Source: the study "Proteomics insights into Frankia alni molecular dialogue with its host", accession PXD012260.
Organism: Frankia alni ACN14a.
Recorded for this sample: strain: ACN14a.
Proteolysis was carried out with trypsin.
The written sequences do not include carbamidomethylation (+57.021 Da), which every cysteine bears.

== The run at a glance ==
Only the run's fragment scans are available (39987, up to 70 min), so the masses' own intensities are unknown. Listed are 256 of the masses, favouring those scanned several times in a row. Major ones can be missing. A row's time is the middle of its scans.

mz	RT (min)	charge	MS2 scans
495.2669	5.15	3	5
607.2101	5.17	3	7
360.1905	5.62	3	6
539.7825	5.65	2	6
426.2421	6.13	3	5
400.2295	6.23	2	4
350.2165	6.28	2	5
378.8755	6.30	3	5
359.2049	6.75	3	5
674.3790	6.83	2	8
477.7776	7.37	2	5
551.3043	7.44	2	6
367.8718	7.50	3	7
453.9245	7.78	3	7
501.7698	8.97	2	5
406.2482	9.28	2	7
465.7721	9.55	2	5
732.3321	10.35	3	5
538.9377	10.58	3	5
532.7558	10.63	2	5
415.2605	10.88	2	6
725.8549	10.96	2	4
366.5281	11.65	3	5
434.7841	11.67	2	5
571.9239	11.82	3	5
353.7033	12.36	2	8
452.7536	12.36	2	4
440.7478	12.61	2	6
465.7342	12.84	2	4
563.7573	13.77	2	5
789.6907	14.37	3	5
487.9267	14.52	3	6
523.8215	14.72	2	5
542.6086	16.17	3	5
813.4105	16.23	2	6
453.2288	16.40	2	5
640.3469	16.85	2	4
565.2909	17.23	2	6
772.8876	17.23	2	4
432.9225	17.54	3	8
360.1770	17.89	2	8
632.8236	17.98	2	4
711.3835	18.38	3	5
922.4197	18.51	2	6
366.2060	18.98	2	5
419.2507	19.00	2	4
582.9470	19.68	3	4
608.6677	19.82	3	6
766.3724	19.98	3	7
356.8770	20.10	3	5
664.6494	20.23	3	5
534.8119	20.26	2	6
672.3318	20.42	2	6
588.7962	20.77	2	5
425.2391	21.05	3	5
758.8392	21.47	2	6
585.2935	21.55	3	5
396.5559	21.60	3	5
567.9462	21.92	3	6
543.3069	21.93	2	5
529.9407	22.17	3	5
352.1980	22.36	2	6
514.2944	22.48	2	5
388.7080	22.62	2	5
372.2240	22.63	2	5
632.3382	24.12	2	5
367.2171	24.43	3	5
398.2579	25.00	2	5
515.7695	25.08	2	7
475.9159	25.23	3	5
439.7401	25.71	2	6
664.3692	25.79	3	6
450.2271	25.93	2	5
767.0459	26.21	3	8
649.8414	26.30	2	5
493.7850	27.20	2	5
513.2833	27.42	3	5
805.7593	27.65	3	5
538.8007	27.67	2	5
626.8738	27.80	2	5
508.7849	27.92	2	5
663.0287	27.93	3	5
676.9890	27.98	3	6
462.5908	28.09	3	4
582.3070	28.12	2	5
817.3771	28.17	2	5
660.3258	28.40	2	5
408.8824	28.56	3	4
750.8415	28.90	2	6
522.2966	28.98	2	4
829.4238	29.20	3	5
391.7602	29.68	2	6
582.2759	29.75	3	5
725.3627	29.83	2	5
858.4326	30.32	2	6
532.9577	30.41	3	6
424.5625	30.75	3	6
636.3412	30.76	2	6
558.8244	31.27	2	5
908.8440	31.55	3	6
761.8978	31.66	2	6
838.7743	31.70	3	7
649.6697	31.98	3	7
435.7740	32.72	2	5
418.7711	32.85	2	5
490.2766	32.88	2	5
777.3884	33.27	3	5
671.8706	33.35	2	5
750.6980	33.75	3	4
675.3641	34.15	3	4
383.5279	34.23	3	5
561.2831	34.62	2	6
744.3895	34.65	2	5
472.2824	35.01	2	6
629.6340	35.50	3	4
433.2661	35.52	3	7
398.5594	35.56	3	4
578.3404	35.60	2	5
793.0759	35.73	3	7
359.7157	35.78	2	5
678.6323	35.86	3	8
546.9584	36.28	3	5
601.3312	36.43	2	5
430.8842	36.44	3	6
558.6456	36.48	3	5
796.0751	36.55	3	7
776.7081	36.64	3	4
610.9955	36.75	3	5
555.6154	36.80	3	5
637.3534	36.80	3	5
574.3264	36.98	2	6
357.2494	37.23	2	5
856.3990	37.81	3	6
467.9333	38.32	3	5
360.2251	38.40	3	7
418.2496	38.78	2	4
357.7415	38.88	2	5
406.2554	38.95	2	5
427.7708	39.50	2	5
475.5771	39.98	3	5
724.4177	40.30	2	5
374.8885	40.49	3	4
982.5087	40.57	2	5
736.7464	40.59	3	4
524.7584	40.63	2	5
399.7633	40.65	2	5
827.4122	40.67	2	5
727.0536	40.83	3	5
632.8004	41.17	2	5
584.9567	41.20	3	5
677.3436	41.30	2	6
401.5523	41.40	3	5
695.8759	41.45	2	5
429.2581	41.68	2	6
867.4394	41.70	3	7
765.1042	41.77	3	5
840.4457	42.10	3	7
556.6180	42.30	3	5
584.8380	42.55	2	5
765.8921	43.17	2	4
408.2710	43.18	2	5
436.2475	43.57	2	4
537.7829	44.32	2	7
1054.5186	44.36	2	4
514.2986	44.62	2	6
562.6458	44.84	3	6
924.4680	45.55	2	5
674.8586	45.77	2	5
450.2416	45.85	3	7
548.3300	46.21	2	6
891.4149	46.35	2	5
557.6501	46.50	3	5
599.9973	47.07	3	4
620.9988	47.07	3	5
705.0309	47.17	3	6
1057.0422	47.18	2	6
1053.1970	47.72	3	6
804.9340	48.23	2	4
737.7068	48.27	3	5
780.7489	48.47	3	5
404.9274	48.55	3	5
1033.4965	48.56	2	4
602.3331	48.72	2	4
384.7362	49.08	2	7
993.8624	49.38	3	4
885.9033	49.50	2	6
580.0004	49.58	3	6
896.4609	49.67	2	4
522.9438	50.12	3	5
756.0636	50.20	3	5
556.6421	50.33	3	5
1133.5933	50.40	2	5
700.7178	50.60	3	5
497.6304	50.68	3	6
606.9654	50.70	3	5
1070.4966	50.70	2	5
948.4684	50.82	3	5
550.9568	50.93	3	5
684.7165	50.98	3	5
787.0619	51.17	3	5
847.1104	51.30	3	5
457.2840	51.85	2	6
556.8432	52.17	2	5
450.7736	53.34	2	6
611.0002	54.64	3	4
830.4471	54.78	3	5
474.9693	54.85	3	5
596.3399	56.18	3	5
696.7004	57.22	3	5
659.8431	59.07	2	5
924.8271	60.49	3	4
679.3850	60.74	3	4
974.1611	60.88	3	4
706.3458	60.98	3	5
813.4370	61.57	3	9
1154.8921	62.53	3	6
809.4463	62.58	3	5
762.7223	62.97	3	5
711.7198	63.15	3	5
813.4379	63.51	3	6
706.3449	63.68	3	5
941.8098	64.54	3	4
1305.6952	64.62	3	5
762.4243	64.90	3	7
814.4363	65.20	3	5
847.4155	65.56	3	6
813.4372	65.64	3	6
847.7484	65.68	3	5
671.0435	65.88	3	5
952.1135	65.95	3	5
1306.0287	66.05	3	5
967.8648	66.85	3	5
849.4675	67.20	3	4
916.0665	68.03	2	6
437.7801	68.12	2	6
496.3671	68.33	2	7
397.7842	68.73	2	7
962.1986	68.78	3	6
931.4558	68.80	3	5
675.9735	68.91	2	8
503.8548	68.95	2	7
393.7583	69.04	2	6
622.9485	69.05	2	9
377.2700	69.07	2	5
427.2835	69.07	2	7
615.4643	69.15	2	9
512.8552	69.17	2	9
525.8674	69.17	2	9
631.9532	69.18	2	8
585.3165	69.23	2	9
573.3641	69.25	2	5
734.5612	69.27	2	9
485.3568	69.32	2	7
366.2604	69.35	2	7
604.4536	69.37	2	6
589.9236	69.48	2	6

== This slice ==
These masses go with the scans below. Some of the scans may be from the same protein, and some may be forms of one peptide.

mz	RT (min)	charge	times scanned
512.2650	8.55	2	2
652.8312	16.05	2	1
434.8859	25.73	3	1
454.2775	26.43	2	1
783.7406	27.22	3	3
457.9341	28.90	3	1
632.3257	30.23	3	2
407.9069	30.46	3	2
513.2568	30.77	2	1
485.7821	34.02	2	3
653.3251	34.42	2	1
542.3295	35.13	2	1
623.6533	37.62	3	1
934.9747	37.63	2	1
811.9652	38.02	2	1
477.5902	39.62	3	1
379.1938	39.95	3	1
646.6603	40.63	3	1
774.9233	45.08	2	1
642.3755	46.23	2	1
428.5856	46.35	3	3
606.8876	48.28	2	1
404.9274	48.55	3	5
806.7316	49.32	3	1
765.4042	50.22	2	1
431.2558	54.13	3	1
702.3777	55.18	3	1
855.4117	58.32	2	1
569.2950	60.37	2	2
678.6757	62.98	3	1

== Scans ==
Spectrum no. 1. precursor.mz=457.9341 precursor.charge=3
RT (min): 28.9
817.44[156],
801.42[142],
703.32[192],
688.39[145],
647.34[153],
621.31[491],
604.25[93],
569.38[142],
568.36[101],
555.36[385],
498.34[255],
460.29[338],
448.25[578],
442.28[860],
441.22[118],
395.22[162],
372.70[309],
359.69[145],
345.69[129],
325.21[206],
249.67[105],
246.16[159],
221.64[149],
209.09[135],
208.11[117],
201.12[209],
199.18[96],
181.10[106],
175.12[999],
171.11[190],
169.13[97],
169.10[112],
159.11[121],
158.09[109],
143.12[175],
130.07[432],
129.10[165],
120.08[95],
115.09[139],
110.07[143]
Top candidate: LGAHQNPVIPAVR, probability 0.99
Ion assignments:
Imm-H	110.07
a2	143.12
y1-NH3	158.09
int PA	169.10
b2	171.11
y1	175.12
y4²⁺	221.64
b7²⁺	359.69
y4	442.28
y5	555.36
b6	621.31
b8	817.44
Another precursor seems to contribute: VHHDDVVAPILR, charge 3, m/z 457.59; its peaks: y4 498.34, y5 569.38, b5 604.25, b6 703.32

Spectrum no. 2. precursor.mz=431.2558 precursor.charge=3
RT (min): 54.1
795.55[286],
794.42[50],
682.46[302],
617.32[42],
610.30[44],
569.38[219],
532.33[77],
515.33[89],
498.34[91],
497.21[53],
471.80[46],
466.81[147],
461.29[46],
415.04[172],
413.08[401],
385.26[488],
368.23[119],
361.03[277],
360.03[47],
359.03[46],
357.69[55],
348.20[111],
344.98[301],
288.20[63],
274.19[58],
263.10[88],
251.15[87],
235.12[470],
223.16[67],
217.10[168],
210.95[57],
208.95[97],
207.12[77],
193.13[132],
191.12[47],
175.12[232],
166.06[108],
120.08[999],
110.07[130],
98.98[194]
Top candidate: FDPHLLALPLR, probability 0.99
Ion assignments:
Imm-H	110.07
Imm-F	120.08
y1	175.12
y3²⁺	193.13
int PH-CO	207.12
int HL-CO	223.16
int PH	235.12
int HL	251.15
b2	263.10
y2	288.20
int PHL	348.20
y3-NH3	368.23
y3	385.26
int PHLL	461.29
y8²⁺	466.81
b4	497.21
y4	498.34
y9²⁺	515.33
int PHLLA	532.33
y5	569.38
b5	610.30
y6	682.46
b7	794.42
y7	795.55

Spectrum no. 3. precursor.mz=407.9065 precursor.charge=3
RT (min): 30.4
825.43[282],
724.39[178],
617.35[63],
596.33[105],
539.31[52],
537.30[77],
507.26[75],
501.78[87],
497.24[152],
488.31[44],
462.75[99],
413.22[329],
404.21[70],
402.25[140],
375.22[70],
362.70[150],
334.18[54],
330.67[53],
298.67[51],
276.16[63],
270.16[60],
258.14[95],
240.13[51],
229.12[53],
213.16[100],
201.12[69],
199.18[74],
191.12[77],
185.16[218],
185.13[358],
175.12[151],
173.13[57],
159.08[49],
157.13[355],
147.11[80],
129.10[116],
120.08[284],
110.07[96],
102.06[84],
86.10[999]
Top candidate: IALVTGAGHGIGR, probability 0.99
Ion assignments:
Imm-L/I	86.10
Imm-H	110.07
a2	157.13
int TG	159.08
int VT-CO	173.13
y1	175.12
b2	185.13
int LV-CO	185.16
int VT	201.12
int LV	213.16
int VTG-H2O	240.13
int VTG	258.14
y5²⁺	270.16
y6²⁺	298.67
y7²⁺	334.18
y8²⁺	362.70
y4	402.25
y9-H2O²⁺	404.21
y9²⁺	413.22
y10²⁺	462.75
y5	539.31
y6	596.33
y8	724.39
y9	825.43
Another precursor seems to contribute: SKFSGVELVEK, charge 3, m/z 408.23; its peaks: y1 147.11, y2 276.16, y3 375.22, y4 488.31, b5 507.26, y5 617.35

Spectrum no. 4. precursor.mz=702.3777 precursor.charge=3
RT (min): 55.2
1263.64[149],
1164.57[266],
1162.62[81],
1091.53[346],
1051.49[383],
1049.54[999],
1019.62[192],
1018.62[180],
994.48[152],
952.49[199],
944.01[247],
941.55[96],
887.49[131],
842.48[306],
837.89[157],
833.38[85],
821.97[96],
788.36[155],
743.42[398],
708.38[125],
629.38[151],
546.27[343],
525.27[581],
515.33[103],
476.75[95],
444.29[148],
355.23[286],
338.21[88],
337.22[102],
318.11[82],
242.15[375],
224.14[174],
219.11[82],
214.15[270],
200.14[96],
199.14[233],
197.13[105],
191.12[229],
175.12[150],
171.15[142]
Top candidate: AFDEFGRLDIVVNNAGIVR, probability 0.99
Ion assignments:
y1	175.12
a2	191.12
b2	219.11
y4	444.29
y5	515.33
y6	629.38
y7	743.42
y15²⁺	821.97
y8	842.48
y9	941.55
y17²⁺	944.01
b9	1051.49
b10	1164.57
b11	1263.64
Another precursor seems to contribute: QLIPPFFANAGTK, charge 2, m/z 702.39; its peaks: b2 242.15, b3 355.23, y9 952.49, y10 1049.54, y11 1162.62

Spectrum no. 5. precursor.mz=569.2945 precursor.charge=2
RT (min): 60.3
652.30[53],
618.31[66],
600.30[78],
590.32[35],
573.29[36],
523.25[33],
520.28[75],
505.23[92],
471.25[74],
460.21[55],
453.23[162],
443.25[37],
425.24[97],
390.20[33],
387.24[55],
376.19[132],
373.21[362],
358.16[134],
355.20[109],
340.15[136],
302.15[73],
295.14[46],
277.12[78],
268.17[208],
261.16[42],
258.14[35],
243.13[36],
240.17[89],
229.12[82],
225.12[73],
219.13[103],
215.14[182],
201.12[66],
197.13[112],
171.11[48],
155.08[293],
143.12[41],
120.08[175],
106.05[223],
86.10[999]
Top candidate: EIDLFFPGLS, probability 0.99
Ion assignments:
Imm-L/I	86.10
y1	106.05
Imm-F	120.08
int GL-CO	143.12
int PG	155.08
int GL	171.11
y2-H2O	201.12
a2	215.14
y2	219.13
b2-H2O	225.12
int ID	229.12
b2	243.13
y3-H2O	258.14
int LF	261.16
int PGL	268.17
int FF	295.14
int FPG	302.15
b3-H2O	340.15
y4-H2O	355.20
b3	358.16
y4	373.21
int DLF	376.19
a4	443.25
b4-H2O	453.23
b4	471.25
y5	520.28
int DLFF	523.25
a5	590.32
b5-H2O	600.30
b5	618.31

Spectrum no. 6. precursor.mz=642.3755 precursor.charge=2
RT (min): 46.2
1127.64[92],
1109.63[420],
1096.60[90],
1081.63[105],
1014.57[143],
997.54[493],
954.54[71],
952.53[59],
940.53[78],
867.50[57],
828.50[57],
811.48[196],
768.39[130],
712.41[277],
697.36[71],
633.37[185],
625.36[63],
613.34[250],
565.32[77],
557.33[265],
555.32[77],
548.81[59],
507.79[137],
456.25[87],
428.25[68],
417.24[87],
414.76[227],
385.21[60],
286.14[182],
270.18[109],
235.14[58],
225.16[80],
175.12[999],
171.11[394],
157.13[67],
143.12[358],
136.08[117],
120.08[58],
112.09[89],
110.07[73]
Top candidate: GLVGEVVGRLER, probability 0.99
Ion assignments:
Imm-R-NH3	112.09
a2	143.12
b2	171.11
y1	175.12
b3	270.18
int VGE	286.14
int VGEV	385.21
y7²⁺	414.76
y3	417.24
a5	428.25
b5	456.25
y9²⁺	507.79
y10-NH3²⁺	548.81
b6	555.32
y10²⁺	557.33
y5-NH3	613.34
precursor-H2O²⁺	633.37
y6-NH3	712.41
y7-NH3	811.48
y7	828.50
b9	867.50
y8-NH3	940.53
y9-NH3	997.54
y9	1014.57
y10-NH3	1096.60
b11	1109.63

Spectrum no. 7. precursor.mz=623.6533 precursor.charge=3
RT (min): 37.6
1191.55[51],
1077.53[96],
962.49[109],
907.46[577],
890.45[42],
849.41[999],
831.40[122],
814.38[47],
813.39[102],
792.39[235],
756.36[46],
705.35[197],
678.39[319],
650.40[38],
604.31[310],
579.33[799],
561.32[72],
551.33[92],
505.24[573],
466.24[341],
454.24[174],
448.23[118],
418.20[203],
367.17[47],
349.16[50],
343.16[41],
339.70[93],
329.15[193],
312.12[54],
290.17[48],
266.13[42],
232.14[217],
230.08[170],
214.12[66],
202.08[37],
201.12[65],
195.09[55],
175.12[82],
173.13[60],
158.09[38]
Top candidate: HGATVIVNDLGSTVSGEGR, probability 0.99
Ion assignments:
y1-NH3	158.09
int TV-CO	173.13
y1	175.12
b2	195.09
int TV	201.12
int ND-CO	202.08
int VN	214.12
int ND	230.08
y2	232.14
b3	266.13
b6²⁺	290.17
int VND	329.15
b7²⁺	339.70
int NDL	343.16
b4-H2O	349.16
b4	367.17
y4	418.20
b5-H2O	448.23
b9²⁺	454.24
b5	466.24
y5	505.24
a6	551.33
b6-H2O	561.32
b6	579.33
y6	604.31
b7	678.39
y7	705.35
y8	792.39
y9-H2O	831.40
y9	849.41
b9	907.46
y10	962.49

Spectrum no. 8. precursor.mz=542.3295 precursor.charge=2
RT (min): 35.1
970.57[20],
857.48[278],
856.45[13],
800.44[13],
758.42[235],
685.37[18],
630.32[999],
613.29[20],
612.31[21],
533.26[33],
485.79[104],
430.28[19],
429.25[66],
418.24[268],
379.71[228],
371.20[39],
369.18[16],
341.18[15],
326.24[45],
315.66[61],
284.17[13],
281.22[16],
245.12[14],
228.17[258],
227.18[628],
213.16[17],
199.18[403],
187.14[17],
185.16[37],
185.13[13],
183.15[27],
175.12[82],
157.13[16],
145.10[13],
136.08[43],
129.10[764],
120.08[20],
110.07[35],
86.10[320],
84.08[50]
Top candidate: ILVKPDGVSR, probability 0.99
Ion assignments:
Imm-K-NH3	84.08
Imm-L/I	86.10
y1	175.12
int LV-CO	185.16
a2	199.18
int LV	213.16
b2	227.18
int VK	228.17
y2-NH3	245.12
y6²⁺	315.66
b3	326.24
int KPD	341.18
int PDGV	369.18
y7-NH3²⁺	371.20
y7²⁺	379.71
y4	418.24
y8²⁺	429.25
y9²⁺	485.79
y6-H2O	612.31
y6-NH3	613.29
y6	630.32
y7	758.42
y8	857.48
y9	970.57

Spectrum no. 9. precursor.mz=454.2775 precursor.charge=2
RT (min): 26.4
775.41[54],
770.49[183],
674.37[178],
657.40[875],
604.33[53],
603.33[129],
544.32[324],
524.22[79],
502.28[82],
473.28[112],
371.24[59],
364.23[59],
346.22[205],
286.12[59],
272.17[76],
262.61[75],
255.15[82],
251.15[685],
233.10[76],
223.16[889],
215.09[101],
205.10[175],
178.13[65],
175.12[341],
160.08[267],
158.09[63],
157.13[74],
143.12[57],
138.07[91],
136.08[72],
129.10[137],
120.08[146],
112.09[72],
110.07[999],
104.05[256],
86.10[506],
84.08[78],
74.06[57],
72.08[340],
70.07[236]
Top candidate: HLLAAGLGR, probability 0.99
Ion assignments:
Imm-L/I	86.10
Imm-H	110.07
Imm-R-NH3	112.09
y1-NH3	158.09
y1	175.12
a2	223.16
b2	251.15
b3-H2O	346.22
b3	364.23
y5	473.28
y6	544.32
y7	657.40
y8	770.49

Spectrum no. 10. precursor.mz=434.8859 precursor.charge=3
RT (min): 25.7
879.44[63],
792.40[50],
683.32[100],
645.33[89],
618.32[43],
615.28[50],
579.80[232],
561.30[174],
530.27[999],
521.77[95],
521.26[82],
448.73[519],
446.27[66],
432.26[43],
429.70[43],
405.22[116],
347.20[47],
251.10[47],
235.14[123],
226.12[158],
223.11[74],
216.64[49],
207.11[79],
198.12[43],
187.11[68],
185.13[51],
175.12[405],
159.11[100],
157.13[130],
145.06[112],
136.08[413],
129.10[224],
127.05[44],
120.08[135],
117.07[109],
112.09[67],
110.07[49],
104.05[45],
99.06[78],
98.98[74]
Top candidate: GSVYSFTETRR, probability 0.99
Ion assignments:
Imm-R-NH3	112.09
a2	117.07
Imm-F	120.08
b2-H2O	127.05
Imm-Y	136.08
b2	145.06
int SV-CO	159.11
y1	175.12
int SV	187.11
y3²⁺	216.64
int YS-CO	223.11
b3-H2O	226.12
int YS	251.10
y6²⁺	405.22
y7²⁺	448.73
y8-H2O²⁺	521.26
y8²⁺	530.27
y9²⁺	579.80
y5-NH3	645.33
y6-NH3	792.40
y7-NH3	879.44

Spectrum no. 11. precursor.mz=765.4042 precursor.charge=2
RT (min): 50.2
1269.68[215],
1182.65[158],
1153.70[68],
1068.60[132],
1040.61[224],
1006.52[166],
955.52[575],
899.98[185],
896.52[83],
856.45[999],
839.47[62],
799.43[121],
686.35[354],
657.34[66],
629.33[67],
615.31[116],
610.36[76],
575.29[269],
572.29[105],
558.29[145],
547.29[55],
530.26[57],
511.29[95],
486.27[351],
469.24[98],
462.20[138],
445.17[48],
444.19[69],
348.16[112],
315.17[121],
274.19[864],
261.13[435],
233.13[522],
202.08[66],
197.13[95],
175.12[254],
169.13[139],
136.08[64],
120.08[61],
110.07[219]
Top candidate: M[Oxidation]LSNLVGIAEPDVR, probability 0.99
Ion assignments:
y1	175.12
b2-CH4SO	197.13
int SN	202.08
a2	233.13
b2	261.13
y2	274.19
int LSN	315.17
b3	348.16
b4-H2O	444.19
b4-NH3	445.17
b4	462.20
y4-NH3	469.24
y4	486.27
b5-CH4SO	511.29
a5	547.29
b5	575.29
b6-CH4SO	610.36
y5	615.31
y6	686.35
y7	799.43
y8	856.45
y9	955.52
y10	1068.60
y11	1182.65
y12	1269.68

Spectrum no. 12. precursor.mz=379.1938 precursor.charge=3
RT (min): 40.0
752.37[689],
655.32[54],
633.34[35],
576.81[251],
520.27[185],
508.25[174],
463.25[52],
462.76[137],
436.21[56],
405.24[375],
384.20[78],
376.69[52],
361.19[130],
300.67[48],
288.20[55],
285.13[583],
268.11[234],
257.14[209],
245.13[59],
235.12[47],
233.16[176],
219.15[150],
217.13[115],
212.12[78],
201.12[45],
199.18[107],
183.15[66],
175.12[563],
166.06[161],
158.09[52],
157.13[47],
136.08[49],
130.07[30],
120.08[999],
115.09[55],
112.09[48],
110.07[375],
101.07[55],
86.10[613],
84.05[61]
Top candidate: VFHPFFADR, probability 0.99
Ion assignments:
Imm-H	110.07
Imm-R-NH3	112.09
Imm-F	120.08
y1-NH3	158.09
y1	175.12
int PF-CO	217.13
a2	219.15
int HP	235.12
int PF	245.13
int FH-CO	257.14
int FH	285.13
y3	361.19
y6²⁺	376.69
b3	384.20
y7-H2O²⁺	436.21
y4	508.25
y5	655.32
y6	752.37

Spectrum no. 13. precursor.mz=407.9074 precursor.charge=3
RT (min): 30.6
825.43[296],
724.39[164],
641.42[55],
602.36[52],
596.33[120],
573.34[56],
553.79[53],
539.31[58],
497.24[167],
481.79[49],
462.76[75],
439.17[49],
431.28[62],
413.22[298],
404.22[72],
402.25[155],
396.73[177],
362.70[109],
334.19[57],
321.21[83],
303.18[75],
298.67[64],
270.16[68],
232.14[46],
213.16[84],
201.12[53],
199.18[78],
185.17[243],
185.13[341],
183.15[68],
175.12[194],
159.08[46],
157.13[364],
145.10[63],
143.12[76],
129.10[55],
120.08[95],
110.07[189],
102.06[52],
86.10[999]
Same precursor as scan 3 and at about the same time. The peaks in common include scan 3's y6, y6²⁺, y7²⁺, y8, y8²⁺, y9, y9²⁺ and y10²⁺.
Top candidate: IALVTGAGHGIGR, probability 0.99
Ion assignments:
Imm-L/I	86.10
Imm-H	110.07
a2	157.13
int TG	159.08
y1	175.12
b2	185.13
int LV-CO	185.17
int VT	201.12
int LV	213.16
y2	232.14
y5²⁺	270.16
y6²⁺	298.67
y7²⁺	334.19
y8²⁺	362.70
y4	402.25
y9-H2O²⁺	404.22
y9²⁺	413.22
y10²⁺	462.76
y5	539.31
y6	596.33
y8	724.39
y9	825.43

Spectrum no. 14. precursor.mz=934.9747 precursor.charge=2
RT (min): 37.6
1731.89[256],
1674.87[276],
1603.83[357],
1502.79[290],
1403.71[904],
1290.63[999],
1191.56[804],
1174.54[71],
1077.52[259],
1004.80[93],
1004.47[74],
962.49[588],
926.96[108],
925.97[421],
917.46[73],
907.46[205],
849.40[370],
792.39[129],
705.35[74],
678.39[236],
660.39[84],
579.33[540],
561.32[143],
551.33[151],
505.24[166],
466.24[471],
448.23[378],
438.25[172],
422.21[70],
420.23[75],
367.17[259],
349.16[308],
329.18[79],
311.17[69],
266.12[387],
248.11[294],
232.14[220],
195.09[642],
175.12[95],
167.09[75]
Same neutral mass as scan 7, in a different charge state and at about the same time. The peaks in common include scan 7's b7, b9, y1, y2, y5, y7, y9 and y10.
Top candidate: HGATVIVNDLGSTVSGEGR, probability 0.99
Ion assignments:
a2	167.09
y1	175.12
b2	195.09
y2	232.14
b3-H2O	248.11
b3	266.12
int GATV	329.18
b4-H2O	349.16
b4	367.17
a5	438.25
b5-H2O	448.23
b5	466.24
y5	505.24
a6	551.33
b6-H2O	561.32
b6	579.33
b7-H2O	660.39
b7	678.39
y7	705.35
y9	849.40
b9	907.46
precursor-H2O²⁺	925.97
y10	962.49
y11	1077.52
y12-NH3	1174.54
y12	1191.56
y13	1290.63
y14	1403.71
y15	1502.79
y16	1603.83
y17	1674.87
y18	1731.89

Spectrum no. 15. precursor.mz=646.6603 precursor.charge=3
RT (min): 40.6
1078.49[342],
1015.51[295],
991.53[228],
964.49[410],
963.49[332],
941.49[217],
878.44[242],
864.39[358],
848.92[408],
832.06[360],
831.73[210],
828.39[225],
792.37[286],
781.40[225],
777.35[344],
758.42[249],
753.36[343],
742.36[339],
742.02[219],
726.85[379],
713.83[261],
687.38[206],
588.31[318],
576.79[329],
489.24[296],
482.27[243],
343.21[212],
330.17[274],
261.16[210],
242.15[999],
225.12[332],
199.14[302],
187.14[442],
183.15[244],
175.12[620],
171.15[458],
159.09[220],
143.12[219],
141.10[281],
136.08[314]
Top candidate: IQLMGGWHEQAVVNNGGK, probability 0.99
Ion assignments:
Imm-W	159.09
b2-NH3	225.12
b2	242.15
y3	261.16
y5	489.24
y11²⁺	576.79
y6	588.31
y7	687.38
y14²⁺	726.85
y8	758.42
y15²⁺	792.37
y16²⁺	848.92
y10	1015.51

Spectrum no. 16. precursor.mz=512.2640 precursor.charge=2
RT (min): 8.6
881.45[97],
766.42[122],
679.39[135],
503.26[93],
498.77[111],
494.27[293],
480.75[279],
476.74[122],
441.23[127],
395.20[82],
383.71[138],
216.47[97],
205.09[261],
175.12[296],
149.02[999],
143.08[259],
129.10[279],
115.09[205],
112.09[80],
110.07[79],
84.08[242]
Top candidate: AADSGKVYGR, probability 0.99
Ion assignments:
Imm-K-NH3	84.08
Imm-R-NH3	112.09
a2	115.09
b2	143.08
y1	175.12
y7²⁺	383.71
y3	395.20
y8²⁺	441.23
y9²⁺	476.74
y4	494.27
precursor-H2O²⁺	503.26
y6	679.39
y7	766.42
y8	881.45

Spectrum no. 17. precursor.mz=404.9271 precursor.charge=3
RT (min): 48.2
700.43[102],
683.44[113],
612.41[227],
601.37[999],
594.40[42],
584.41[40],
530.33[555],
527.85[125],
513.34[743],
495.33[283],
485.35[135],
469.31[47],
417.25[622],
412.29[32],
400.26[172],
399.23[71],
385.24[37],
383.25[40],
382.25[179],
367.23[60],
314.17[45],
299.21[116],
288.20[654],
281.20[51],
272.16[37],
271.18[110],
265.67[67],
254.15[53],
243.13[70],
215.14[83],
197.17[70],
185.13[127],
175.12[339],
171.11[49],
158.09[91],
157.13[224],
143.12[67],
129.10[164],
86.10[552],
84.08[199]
Top candidate: KGLTLVALELR, probability 0.99
Ion assignments:
Imm-K-NH3	84.08
Imm-L/I	86.10
int GL-CO	143.12
int AL-CO	157.13
y1-NH3	158.09
int GL	171.11
y1	175.12
int AL	185.13
int LT	215.14
int LE	243.13
int GLT-H2O	254.15
y4²⁺	265.67
y2-NH3	271.18
int GLT	272.16
b3-H2O	281.20
y2	288.20
b3	299.21
int ALE	314.17
b4-H2O	382.25
int GLTL	385.24
y3-H2O	399.23
b4	400.26
y3	417.25
a5	485.35
b5-H2O	495.33
b5	513.34
y4	530.33
a6	584.41
b6-H2O	594.40
y5	601.37
b6	612.41
b7	683.44
y6	700.43

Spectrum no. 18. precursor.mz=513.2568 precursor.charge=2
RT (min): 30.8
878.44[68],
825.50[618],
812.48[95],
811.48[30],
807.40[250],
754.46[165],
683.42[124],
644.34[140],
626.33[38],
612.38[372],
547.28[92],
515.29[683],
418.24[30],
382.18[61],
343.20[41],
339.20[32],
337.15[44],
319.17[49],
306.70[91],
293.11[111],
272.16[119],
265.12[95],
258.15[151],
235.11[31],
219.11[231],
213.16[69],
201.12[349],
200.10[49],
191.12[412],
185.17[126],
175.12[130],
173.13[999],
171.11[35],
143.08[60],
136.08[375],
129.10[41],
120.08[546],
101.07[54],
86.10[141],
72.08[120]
Top candidate: FAYEPVSGR, probability 0.99
Ion assignments:
Imm-V	72.08
Imm-F	120.08
Imm-Y	136.08
y1	175.12
a2	191.12
b2	219.11
int AY	235.11
y5²⁺	258.15
int YE-CO	265.12
int YE	293.11
y3	319.17
b3	382.18
y4	418.24
y5	515.29
y6-H2O	626.33
y6	644.34
y7	807.40
y8	878.44
Another precursor seems to contribute: TVAAAPQLVR, charge 2, m/z 513.31; its peaks: b2 201.12, b4 343.20, y5 612.38, y6 683.42, y7 754.46, y8 825.50

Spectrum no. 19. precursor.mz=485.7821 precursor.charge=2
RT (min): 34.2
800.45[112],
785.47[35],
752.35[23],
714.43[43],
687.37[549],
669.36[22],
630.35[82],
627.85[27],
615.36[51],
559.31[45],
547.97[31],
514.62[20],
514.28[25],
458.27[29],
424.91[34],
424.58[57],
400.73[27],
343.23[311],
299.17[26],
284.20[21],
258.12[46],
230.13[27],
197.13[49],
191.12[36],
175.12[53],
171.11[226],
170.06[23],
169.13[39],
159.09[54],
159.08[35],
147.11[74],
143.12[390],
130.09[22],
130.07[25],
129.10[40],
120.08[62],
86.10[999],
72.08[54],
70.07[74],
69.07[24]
Top candidate: GLIGATDPVK, probability 0.99
Ion assignments:
Imm-P	70.07
Imm-V	72.08
Imm-L/I	86.10
y1-H2O	129.10
y1-NH3	130.09
a2	143.12
y1	147.11
int PV-CO	169.13
b2	171.11
int PV	197.13
b3	284.20
y3	343.23
y8²⁺	400.73
y5	559.31
y6	630.35
y7-H2O	669.36
y7	687.37
y8	800.45

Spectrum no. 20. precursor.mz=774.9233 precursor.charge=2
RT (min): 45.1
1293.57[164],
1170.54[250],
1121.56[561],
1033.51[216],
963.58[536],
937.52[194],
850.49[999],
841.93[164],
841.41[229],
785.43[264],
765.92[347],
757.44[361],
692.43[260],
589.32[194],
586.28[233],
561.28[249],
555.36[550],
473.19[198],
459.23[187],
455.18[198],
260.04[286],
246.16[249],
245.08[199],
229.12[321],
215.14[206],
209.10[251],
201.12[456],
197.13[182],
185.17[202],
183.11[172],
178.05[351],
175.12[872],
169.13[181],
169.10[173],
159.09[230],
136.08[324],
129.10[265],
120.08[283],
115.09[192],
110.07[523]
Top candidate: EVEDLLGTHPLVAR, probability 0.99
Ion assignments:
Imm-H	110.07
y1	175.12
a2	201.12
b2	229.12
int ED	245.08
y2	246.16
b4-H2O	455.18
b4	473.19
y5	555.36
b5	586.28
y6	692.43
precursor-H2O²⁺	765.92
y8	850.49
y9	963.58

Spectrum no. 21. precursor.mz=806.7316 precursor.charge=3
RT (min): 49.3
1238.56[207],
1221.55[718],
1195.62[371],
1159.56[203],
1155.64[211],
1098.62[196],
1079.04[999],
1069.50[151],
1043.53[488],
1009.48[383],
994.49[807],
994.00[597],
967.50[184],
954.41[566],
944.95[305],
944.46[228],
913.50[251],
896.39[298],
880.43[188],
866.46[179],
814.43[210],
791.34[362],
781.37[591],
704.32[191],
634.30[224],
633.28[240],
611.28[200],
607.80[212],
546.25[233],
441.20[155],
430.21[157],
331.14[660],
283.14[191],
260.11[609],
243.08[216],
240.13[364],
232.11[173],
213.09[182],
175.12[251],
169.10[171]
Top candidate: VCAVVERVPGQPDLDFAEMQR with an M+2 precursor, probability 0.99
Ion assignments:
y1	175.12
int PD	213.09
a2	232.11
b2	260.11
int PGQ	283.14
b3	331.14
b4	430.21
int PDLD	441.20
y10²⁺	611.28
y5	634.30
y6	781.37
b7	814.43
y7	896.39
b8	913.50
y16²⁺	944.46
y16²⁺ 13C	944.95
y17²⁺	994.00
y17²⁺ 13C	994.49
y8	1009.48
y18²⁺	1043.53
y19²⁺	1079.04
b11	1195.62
y10	1221.55

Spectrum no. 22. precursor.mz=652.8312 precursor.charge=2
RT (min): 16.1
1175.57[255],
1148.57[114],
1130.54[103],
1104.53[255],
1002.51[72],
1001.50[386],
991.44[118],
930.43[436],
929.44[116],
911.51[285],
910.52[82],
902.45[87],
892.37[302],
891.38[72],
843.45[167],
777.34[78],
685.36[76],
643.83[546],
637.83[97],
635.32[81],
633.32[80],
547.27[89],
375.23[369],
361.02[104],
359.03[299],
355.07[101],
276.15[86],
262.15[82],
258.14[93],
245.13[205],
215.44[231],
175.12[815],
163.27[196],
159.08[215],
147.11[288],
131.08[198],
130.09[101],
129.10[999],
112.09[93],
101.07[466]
Top candidate: SAQSAAREELSR, probability 0.90
Ion assignments:
Imm-Q	101.07
Imm-R-NH3	112.09
a2	131.08
b2	159.08
y1	175.12
y2-NH3	245.13
y2	262.15
y3	375.23
y5	633.32
precursor-H2O²⁺	643.83
b9	930.43
y9-NH3	1001.50
b11	1130.54

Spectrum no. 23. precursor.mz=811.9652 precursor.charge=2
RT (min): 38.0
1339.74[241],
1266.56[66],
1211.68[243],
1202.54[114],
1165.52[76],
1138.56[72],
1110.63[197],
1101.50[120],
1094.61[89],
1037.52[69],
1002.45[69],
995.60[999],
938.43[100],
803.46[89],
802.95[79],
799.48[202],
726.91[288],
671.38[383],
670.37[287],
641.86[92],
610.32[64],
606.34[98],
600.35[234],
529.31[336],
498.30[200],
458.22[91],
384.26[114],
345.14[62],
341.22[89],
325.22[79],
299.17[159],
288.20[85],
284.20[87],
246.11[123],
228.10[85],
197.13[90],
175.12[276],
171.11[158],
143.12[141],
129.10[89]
Compared with scan 19, this peptide measures about 652.37 Da heavier. Shared peaks include scan 19's b2 and b3. Moved by the same mass, divided by the ion's charge: scan 19's y1 to 799.48 (y8 here), y3 to 995.60 (y10 here), y5 to 1211.68 (y12 here), y7 to 1339.74 (y14 here), y8²⁺ to 726.91 (y15²⁺ here).
Top candidate: GLIGATDPVKAAPGSLR, probability 0.99
Ion assignments:
a2	143.12
b2	171.11
y1	175.12
int PV	197.13
b3	284.20
y2	288.20
int PVK	325.22
b4	341.22
int GATD	345.14
y10²⁺	498.30
y5	529.31
y6	600.35
y12²⁺	606.34
b7-H2O	610.32
y13²⁺	641.86
y14²⁺	670.37
y7	671.38
y15²⁺	726.91
y8	799.48
precursor-H2O²⁺	802.95
y10	995.60
y11	1110.63
y12	1211.68
y14	1339.74

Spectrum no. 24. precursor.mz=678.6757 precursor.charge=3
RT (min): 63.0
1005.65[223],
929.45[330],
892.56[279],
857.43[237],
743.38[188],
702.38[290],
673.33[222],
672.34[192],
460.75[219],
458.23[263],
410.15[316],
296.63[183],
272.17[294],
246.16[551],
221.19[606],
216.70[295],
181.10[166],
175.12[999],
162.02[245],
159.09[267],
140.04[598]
Top candidate: no peptide assigned

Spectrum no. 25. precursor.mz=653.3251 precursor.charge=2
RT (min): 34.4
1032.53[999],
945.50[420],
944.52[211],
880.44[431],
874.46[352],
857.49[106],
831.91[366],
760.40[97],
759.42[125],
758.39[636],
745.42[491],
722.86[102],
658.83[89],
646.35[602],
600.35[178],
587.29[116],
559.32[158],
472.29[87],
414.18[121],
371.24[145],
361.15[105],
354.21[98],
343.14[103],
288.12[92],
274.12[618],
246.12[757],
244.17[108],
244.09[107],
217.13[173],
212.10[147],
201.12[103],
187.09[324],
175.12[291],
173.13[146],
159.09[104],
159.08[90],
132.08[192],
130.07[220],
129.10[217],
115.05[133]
Top candidate: SWSAEVSSTPVR, probability 0.99
Ion assignments:
int SA	159.08
Imm-W	159.09
y1	175.12
a2	246.12
b2	274.12
int SAE	288.12
b3-H2O	343.14
y3-NH3	354.21
b3	361.15
y3	371.24
b4-H2O	414.18
y4	472.29
y5	559.32
y6	646.35
y7	745.42
y8	874.46
y9	945.50
y10	1032.53

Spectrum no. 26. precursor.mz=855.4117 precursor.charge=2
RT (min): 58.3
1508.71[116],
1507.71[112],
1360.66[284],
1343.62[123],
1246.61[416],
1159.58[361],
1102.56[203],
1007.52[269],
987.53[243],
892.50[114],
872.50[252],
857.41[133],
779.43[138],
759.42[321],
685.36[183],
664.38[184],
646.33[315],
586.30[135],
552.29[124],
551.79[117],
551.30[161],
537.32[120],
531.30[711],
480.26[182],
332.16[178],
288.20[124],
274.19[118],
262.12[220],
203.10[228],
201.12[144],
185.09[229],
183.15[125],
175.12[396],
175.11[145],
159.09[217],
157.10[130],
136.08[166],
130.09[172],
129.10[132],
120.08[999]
Top candidate: TTFNSGDDLLDGWLR, probability 0.99
Ion assignments:
Imm-F	120.08
Imm-W	159.09
a2	175.11
y1	175.12
b2-H2O	185.09
b2	203.10
int FN	262.12
y2	288.20
b3-H2O	332.16
y4	531.30
y9²⁺	551.79
y9²⁺ 13C	552.29
y5	646.33
y6	759.42
y7	872.50
y8	987.53
y9	1102.56
y10	1159.58
y11	1246.61
y12-NH3	1343.62
y12	1360.66
y13	1507.71
y13 13C	1508.71

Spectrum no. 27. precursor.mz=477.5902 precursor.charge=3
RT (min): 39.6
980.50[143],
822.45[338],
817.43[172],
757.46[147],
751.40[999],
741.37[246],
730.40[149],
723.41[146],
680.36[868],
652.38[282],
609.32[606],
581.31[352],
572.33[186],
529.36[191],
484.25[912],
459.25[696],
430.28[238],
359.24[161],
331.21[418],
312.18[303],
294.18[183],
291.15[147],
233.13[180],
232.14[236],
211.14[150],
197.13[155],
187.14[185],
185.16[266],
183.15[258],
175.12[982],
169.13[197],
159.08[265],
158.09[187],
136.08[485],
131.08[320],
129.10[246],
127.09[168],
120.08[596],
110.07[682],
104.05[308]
Top candidate: RPTEPVAAMFVGR, probability 0.99
Ion assignments:
Imm-M	104.05
Imm-F	120.08
y1-NH3	158.09
int PV-CO	169.13
y1	175.12
int PV	197.13
y2	232.14
b5²⁺	291.15
y3	331.21
b4	484.25
b5	581.31
y5	609.32
b8	822.45

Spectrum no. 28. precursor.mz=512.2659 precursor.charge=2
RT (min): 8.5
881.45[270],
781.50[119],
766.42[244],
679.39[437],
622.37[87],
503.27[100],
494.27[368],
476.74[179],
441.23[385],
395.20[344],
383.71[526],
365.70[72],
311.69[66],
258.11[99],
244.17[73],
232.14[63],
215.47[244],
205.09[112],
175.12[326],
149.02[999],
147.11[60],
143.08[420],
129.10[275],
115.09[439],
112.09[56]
Same precursor as scan 16 and at about the same time. Shared peaks include that scan's y3, y4, y6, y7, y7²⁺, y8, y8²⁺ and y9²⁺.
Top candidate: AADSGKVYGR, probability 0.99
Ion assignments:
Imm-R-NH3	112.09
a2	115.09
b2	143.08
y1	175.12
y2	232.14
b3	258.11
y5²⁺	311.69
y7²⁺	383.71
y3	395.20
y8²⁺	441.23
y9²⁺	476.74
y4	494.27
precursor-H2O²⁺	503.27
y5	622.37
y6	679.39
y7	766.42
y8	881.45

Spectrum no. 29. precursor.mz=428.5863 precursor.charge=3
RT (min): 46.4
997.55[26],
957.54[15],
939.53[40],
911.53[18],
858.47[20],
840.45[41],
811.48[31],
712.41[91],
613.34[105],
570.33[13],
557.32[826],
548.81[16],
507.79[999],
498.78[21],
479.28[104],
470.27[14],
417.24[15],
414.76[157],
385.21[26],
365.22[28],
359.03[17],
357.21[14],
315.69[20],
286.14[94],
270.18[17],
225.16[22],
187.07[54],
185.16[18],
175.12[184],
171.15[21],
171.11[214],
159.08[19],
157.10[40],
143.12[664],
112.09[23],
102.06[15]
Same neutral mass as scan 6, at another charge and at about the same time. The peaks in common include scan 6's b2, b3, y1, y3, y7²⁺, y9²⁺ and y10²⁺.
Top candidate: GLVGEVVGRLER, probability 0.99
Ion assignments:
Imm-E	102.06
Imm-R-NH3	112.09
a2	143.12
int VG	157.10
int GE-CO	159.08
b2	171.11
y1	175.12
int GE	187.07
b3	270.18
int VGE	286.14
y5²⁺	315.69
y6²⁺	365.22
int VGEV	385.21
y7²⁺	414.76
y3	417.24
y8-H2O²⁺	470.27
y8²⁺	479.28
y9-H2O²⁺	498.78
y9²⁺	507.79
y10-NH3²⁺	548.81
y10²⁺	557.32
y5-NH3	613.34
y6-NH3	712.41
y7-NH3	811.48
y8-H2O	939.53
y8	957.54
y9-NH3	997.55

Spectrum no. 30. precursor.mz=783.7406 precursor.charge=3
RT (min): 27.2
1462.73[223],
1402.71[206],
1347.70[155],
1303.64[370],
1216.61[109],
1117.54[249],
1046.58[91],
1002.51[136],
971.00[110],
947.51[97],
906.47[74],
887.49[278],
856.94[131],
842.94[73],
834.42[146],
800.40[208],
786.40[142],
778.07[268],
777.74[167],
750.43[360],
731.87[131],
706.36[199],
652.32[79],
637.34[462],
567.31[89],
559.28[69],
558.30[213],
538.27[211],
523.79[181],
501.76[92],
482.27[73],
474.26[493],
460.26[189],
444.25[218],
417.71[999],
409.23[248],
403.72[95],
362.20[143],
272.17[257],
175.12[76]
Top candidate: unassigned

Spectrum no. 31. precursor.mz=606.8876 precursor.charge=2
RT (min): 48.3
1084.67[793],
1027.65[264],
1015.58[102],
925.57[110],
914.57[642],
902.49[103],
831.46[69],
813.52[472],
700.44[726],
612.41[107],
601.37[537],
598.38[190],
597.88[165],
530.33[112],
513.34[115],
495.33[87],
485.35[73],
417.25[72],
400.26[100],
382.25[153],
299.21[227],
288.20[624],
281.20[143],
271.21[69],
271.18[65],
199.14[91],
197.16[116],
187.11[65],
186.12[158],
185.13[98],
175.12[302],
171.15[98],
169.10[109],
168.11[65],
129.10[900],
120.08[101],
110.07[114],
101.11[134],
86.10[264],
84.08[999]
The same neutral mass as scan 17, at another charge and at about the same time. The peaks in common include scan 17's b5, b6, y1, y2, y3, y4, y5 and y6.
Top candidate: KGLTLVALELR, probability 0.99
Ion assignments:
Imm-K-NH3	84.08
Imm-L/I	86.10
a1	101.11
b2-H2O	168.11
b2-NH3	169.10
y1	175.12
int AL	185.13
b2	186.12
y2-NH3	271.18
a3	271.21
b3-H2O	281.20
y2	288.20
b3	299.21
b4-H2O	382.25
b4	400.26
y3	417.25
a5	485.35
b5-H2O	495.33
b5	513.34
y4	530.33
precursor-H2O²⁺	597.88
precursor-NH3²⁺	598.38
y5	601.37
b6	612.41
y6	700.44
y7	813.52
y8	914.57
b9	925.57
y9	1027.65
y10	1084.67

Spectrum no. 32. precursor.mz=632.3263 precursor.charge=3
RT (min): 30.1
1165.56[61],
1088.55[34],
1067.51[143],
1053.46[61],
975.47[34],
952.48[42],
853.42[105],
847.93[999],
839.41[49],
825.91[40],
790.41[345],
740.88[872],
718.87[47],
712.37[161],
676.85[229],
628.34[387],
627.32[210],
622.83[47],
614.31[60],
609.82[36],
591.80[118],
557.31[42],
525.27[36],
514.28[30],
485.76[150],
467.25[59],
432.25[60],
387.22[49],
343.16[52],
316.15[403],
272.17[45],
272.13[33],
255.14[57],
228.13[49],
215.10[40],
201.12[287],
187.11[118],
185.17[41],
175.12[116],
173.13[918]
Top candidate: TVDVGAVAPDRADAPSTPR, probability 0.99
Ion assignments:
a2	173.13
y1	175.12
int VD-CO	187.11
b2	201.12
int VD	215.10
int VGA	228.13
y2-NH3	255.14
int DVG	272.13
y2	272.17
b3	316.15
int DVGA	343.16
y9²⁺	485.76
b6-H2O	525.27
y5	557.31
y11²⁺	591.80
y12²⁺	627.32
y6	628.34
y13²⁺	676.85
y14²⁺	712.37
y15²⁺	740.88
y16²⁺	790.41
y17-NH3²⁺	839.41
y17²⁺	847.93
y10-H2O	1067.51
y11-NH3	1165.56

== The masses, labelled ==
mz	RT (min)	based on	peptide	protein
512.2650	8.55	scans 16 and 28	AADSGKVYGR	Short-chain dehydrogenase/reductase (Q0RK92)
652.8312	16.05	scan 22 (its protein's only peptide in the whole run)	SAQSAAREELSR	Uncharacterized protein (Q0RKI1) (rests on one peptide)
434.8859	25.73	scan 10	GSVYSFTETRR	DUF35 domain-containing protein (Q0RTL5)
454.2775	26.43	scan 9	HLLAAGLGR	Short-chain-fatty-acid--CoA ligase (Acyl-CoA synthetase) (FadK-like) (Q0RKF3)
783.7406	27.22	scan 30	unassigned	-
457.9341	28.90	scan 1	LGAHQNPVIPAVR	Short-chain-fatty-acid--CoA ligase (Acyl-CoA synthetase) (FadK-like) (Q0RKF3)
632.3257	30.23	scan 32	TVDVGAVAPDRADAPSTPR	Acetyltransferase (Partial match) (Q0RTP9)
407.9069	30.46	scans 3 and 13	IALVTGAGHGIGR	Short-chain dehydrogenase/reductase (Q0RK92)
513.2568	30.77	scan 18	FAYEPVSGR	DUF35 domain-containing protein (Q0RTL5)
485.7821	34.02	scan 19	GLIGATDPVK	ndk
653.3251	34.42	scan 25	SWSAEVSSTPVR	Acetyltransferase (Partial match) (Q0RTP9)
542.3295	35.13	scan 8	ILVKPDGVSR	ndk
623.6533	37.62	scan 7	HGATVIVNDLGSTVSGEGR	Short-chain dehydrogenase/reductase (Q0RK92)
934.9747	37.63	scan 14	HGATVIVNDLGSTVSGEGR	Short-chain dehydrogenase/reductase (Q0RK92)
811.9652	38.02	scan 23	GLIGATDPVKAAPGSLR	ndk
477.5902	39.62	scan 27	RPTEPVAAMFVGR	N-acetyltransferase domain-containing protein (Q0RPK8)
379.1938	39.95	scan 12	VFHPFFADR	DUF35 domain-containing protein (Q0RTL5)
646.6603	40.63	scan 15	IQLMGGWHEQAVVNNGGK	Short-chain dehydrogenase/reductase (Q0RK92)
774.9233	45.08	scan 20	EVEDLLGTHPLVAR	Short-chain-fatty-acid--CoA ligase (Acyl-CoA synthetase) (FadK-like) (Q0RKF3)
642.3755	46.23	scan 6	GLVGEVVGRLER	ndk
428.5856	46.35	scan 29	GLVGEVVGRLER	ndk
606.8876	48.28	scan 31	KGLTLVALELR	ndk
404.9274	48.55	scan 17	KGLTLVALELR	ndk
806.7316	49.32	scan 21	VCAVVERVPGQPDLDFAEMQR with an M+2 precursor	Short-chain-fatty-acid--CoA ligase (Acyl-CoA synthetase) (FadK-like) (Q0RKF3)
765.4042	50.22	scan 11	M[Oxidation]LSNLVGIAEPDVR	DUF35 domain-containing protein (Q0RTL5)
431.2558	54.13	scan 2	FDPHLLALPLR	N-acetyltransferase domain-containing protein (Q0RPK8)
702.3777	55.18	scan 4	AFDEFGRLDIVVNNAGIVR	Short-chain dehydrogenase/reductase (Q0RK92)
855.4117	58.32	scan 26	TTFNSGDDLLDGWLR	N-acetyltransferase domain-containing protein (Q0RPK8)
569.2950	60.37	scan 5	EIDLFFPGLS	ndk
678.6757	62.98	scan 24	unassigned	-

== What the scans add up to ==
- Scans 1, 9, 20 and 21: 4 peptides of Short-chain-fatty-acid--CoA ligase (Acyl-CoA synthetase) (FadK-like) (FRAAL3361, Q0RKF3). These scans cover residues 91-103, 431-444 and 459-488 of its 527 residues.
- Scans 2, 26 and 27: 3 peptides of N-acetyltransferase domain-containing protein (FRAAL1873, Q0RPK8). These scans cover residues 4-18, 64-76 and 135-145 of its 150 residues.
- Scans 3, 4, 7, 13, 14, 15, 16 and 28: 5 peptides of Short-chain dehydrogenase/reductase (FRAAL3422, Q0RK92). These scans cover residues 9-21, 30-48, 86-104, 144-153 and 264-281 of its 308 residues.
- Scans 5, 6, 8, 17, 19, 23, 29 and 31: 6 peptides of Nucleoside diphosphate kinase (ndk, Q0RPG8). These scans cover residues 8-40, 88-104 and 128-137 of its 137 residues.
- Scans 10, 11, 12 and 18: 4 peptides of DUF35 domain-containing protein (FRAAL0408, Q0RTL5). These scans cover residues 41-69 and 87-100 of its 128 residues.
- Scans 25 and 32: 2 peptides of Acetyltransferase (Partial match) (FRAAL0373, Q0RTP9). These scans cover residues 182-212 of its 212 residues.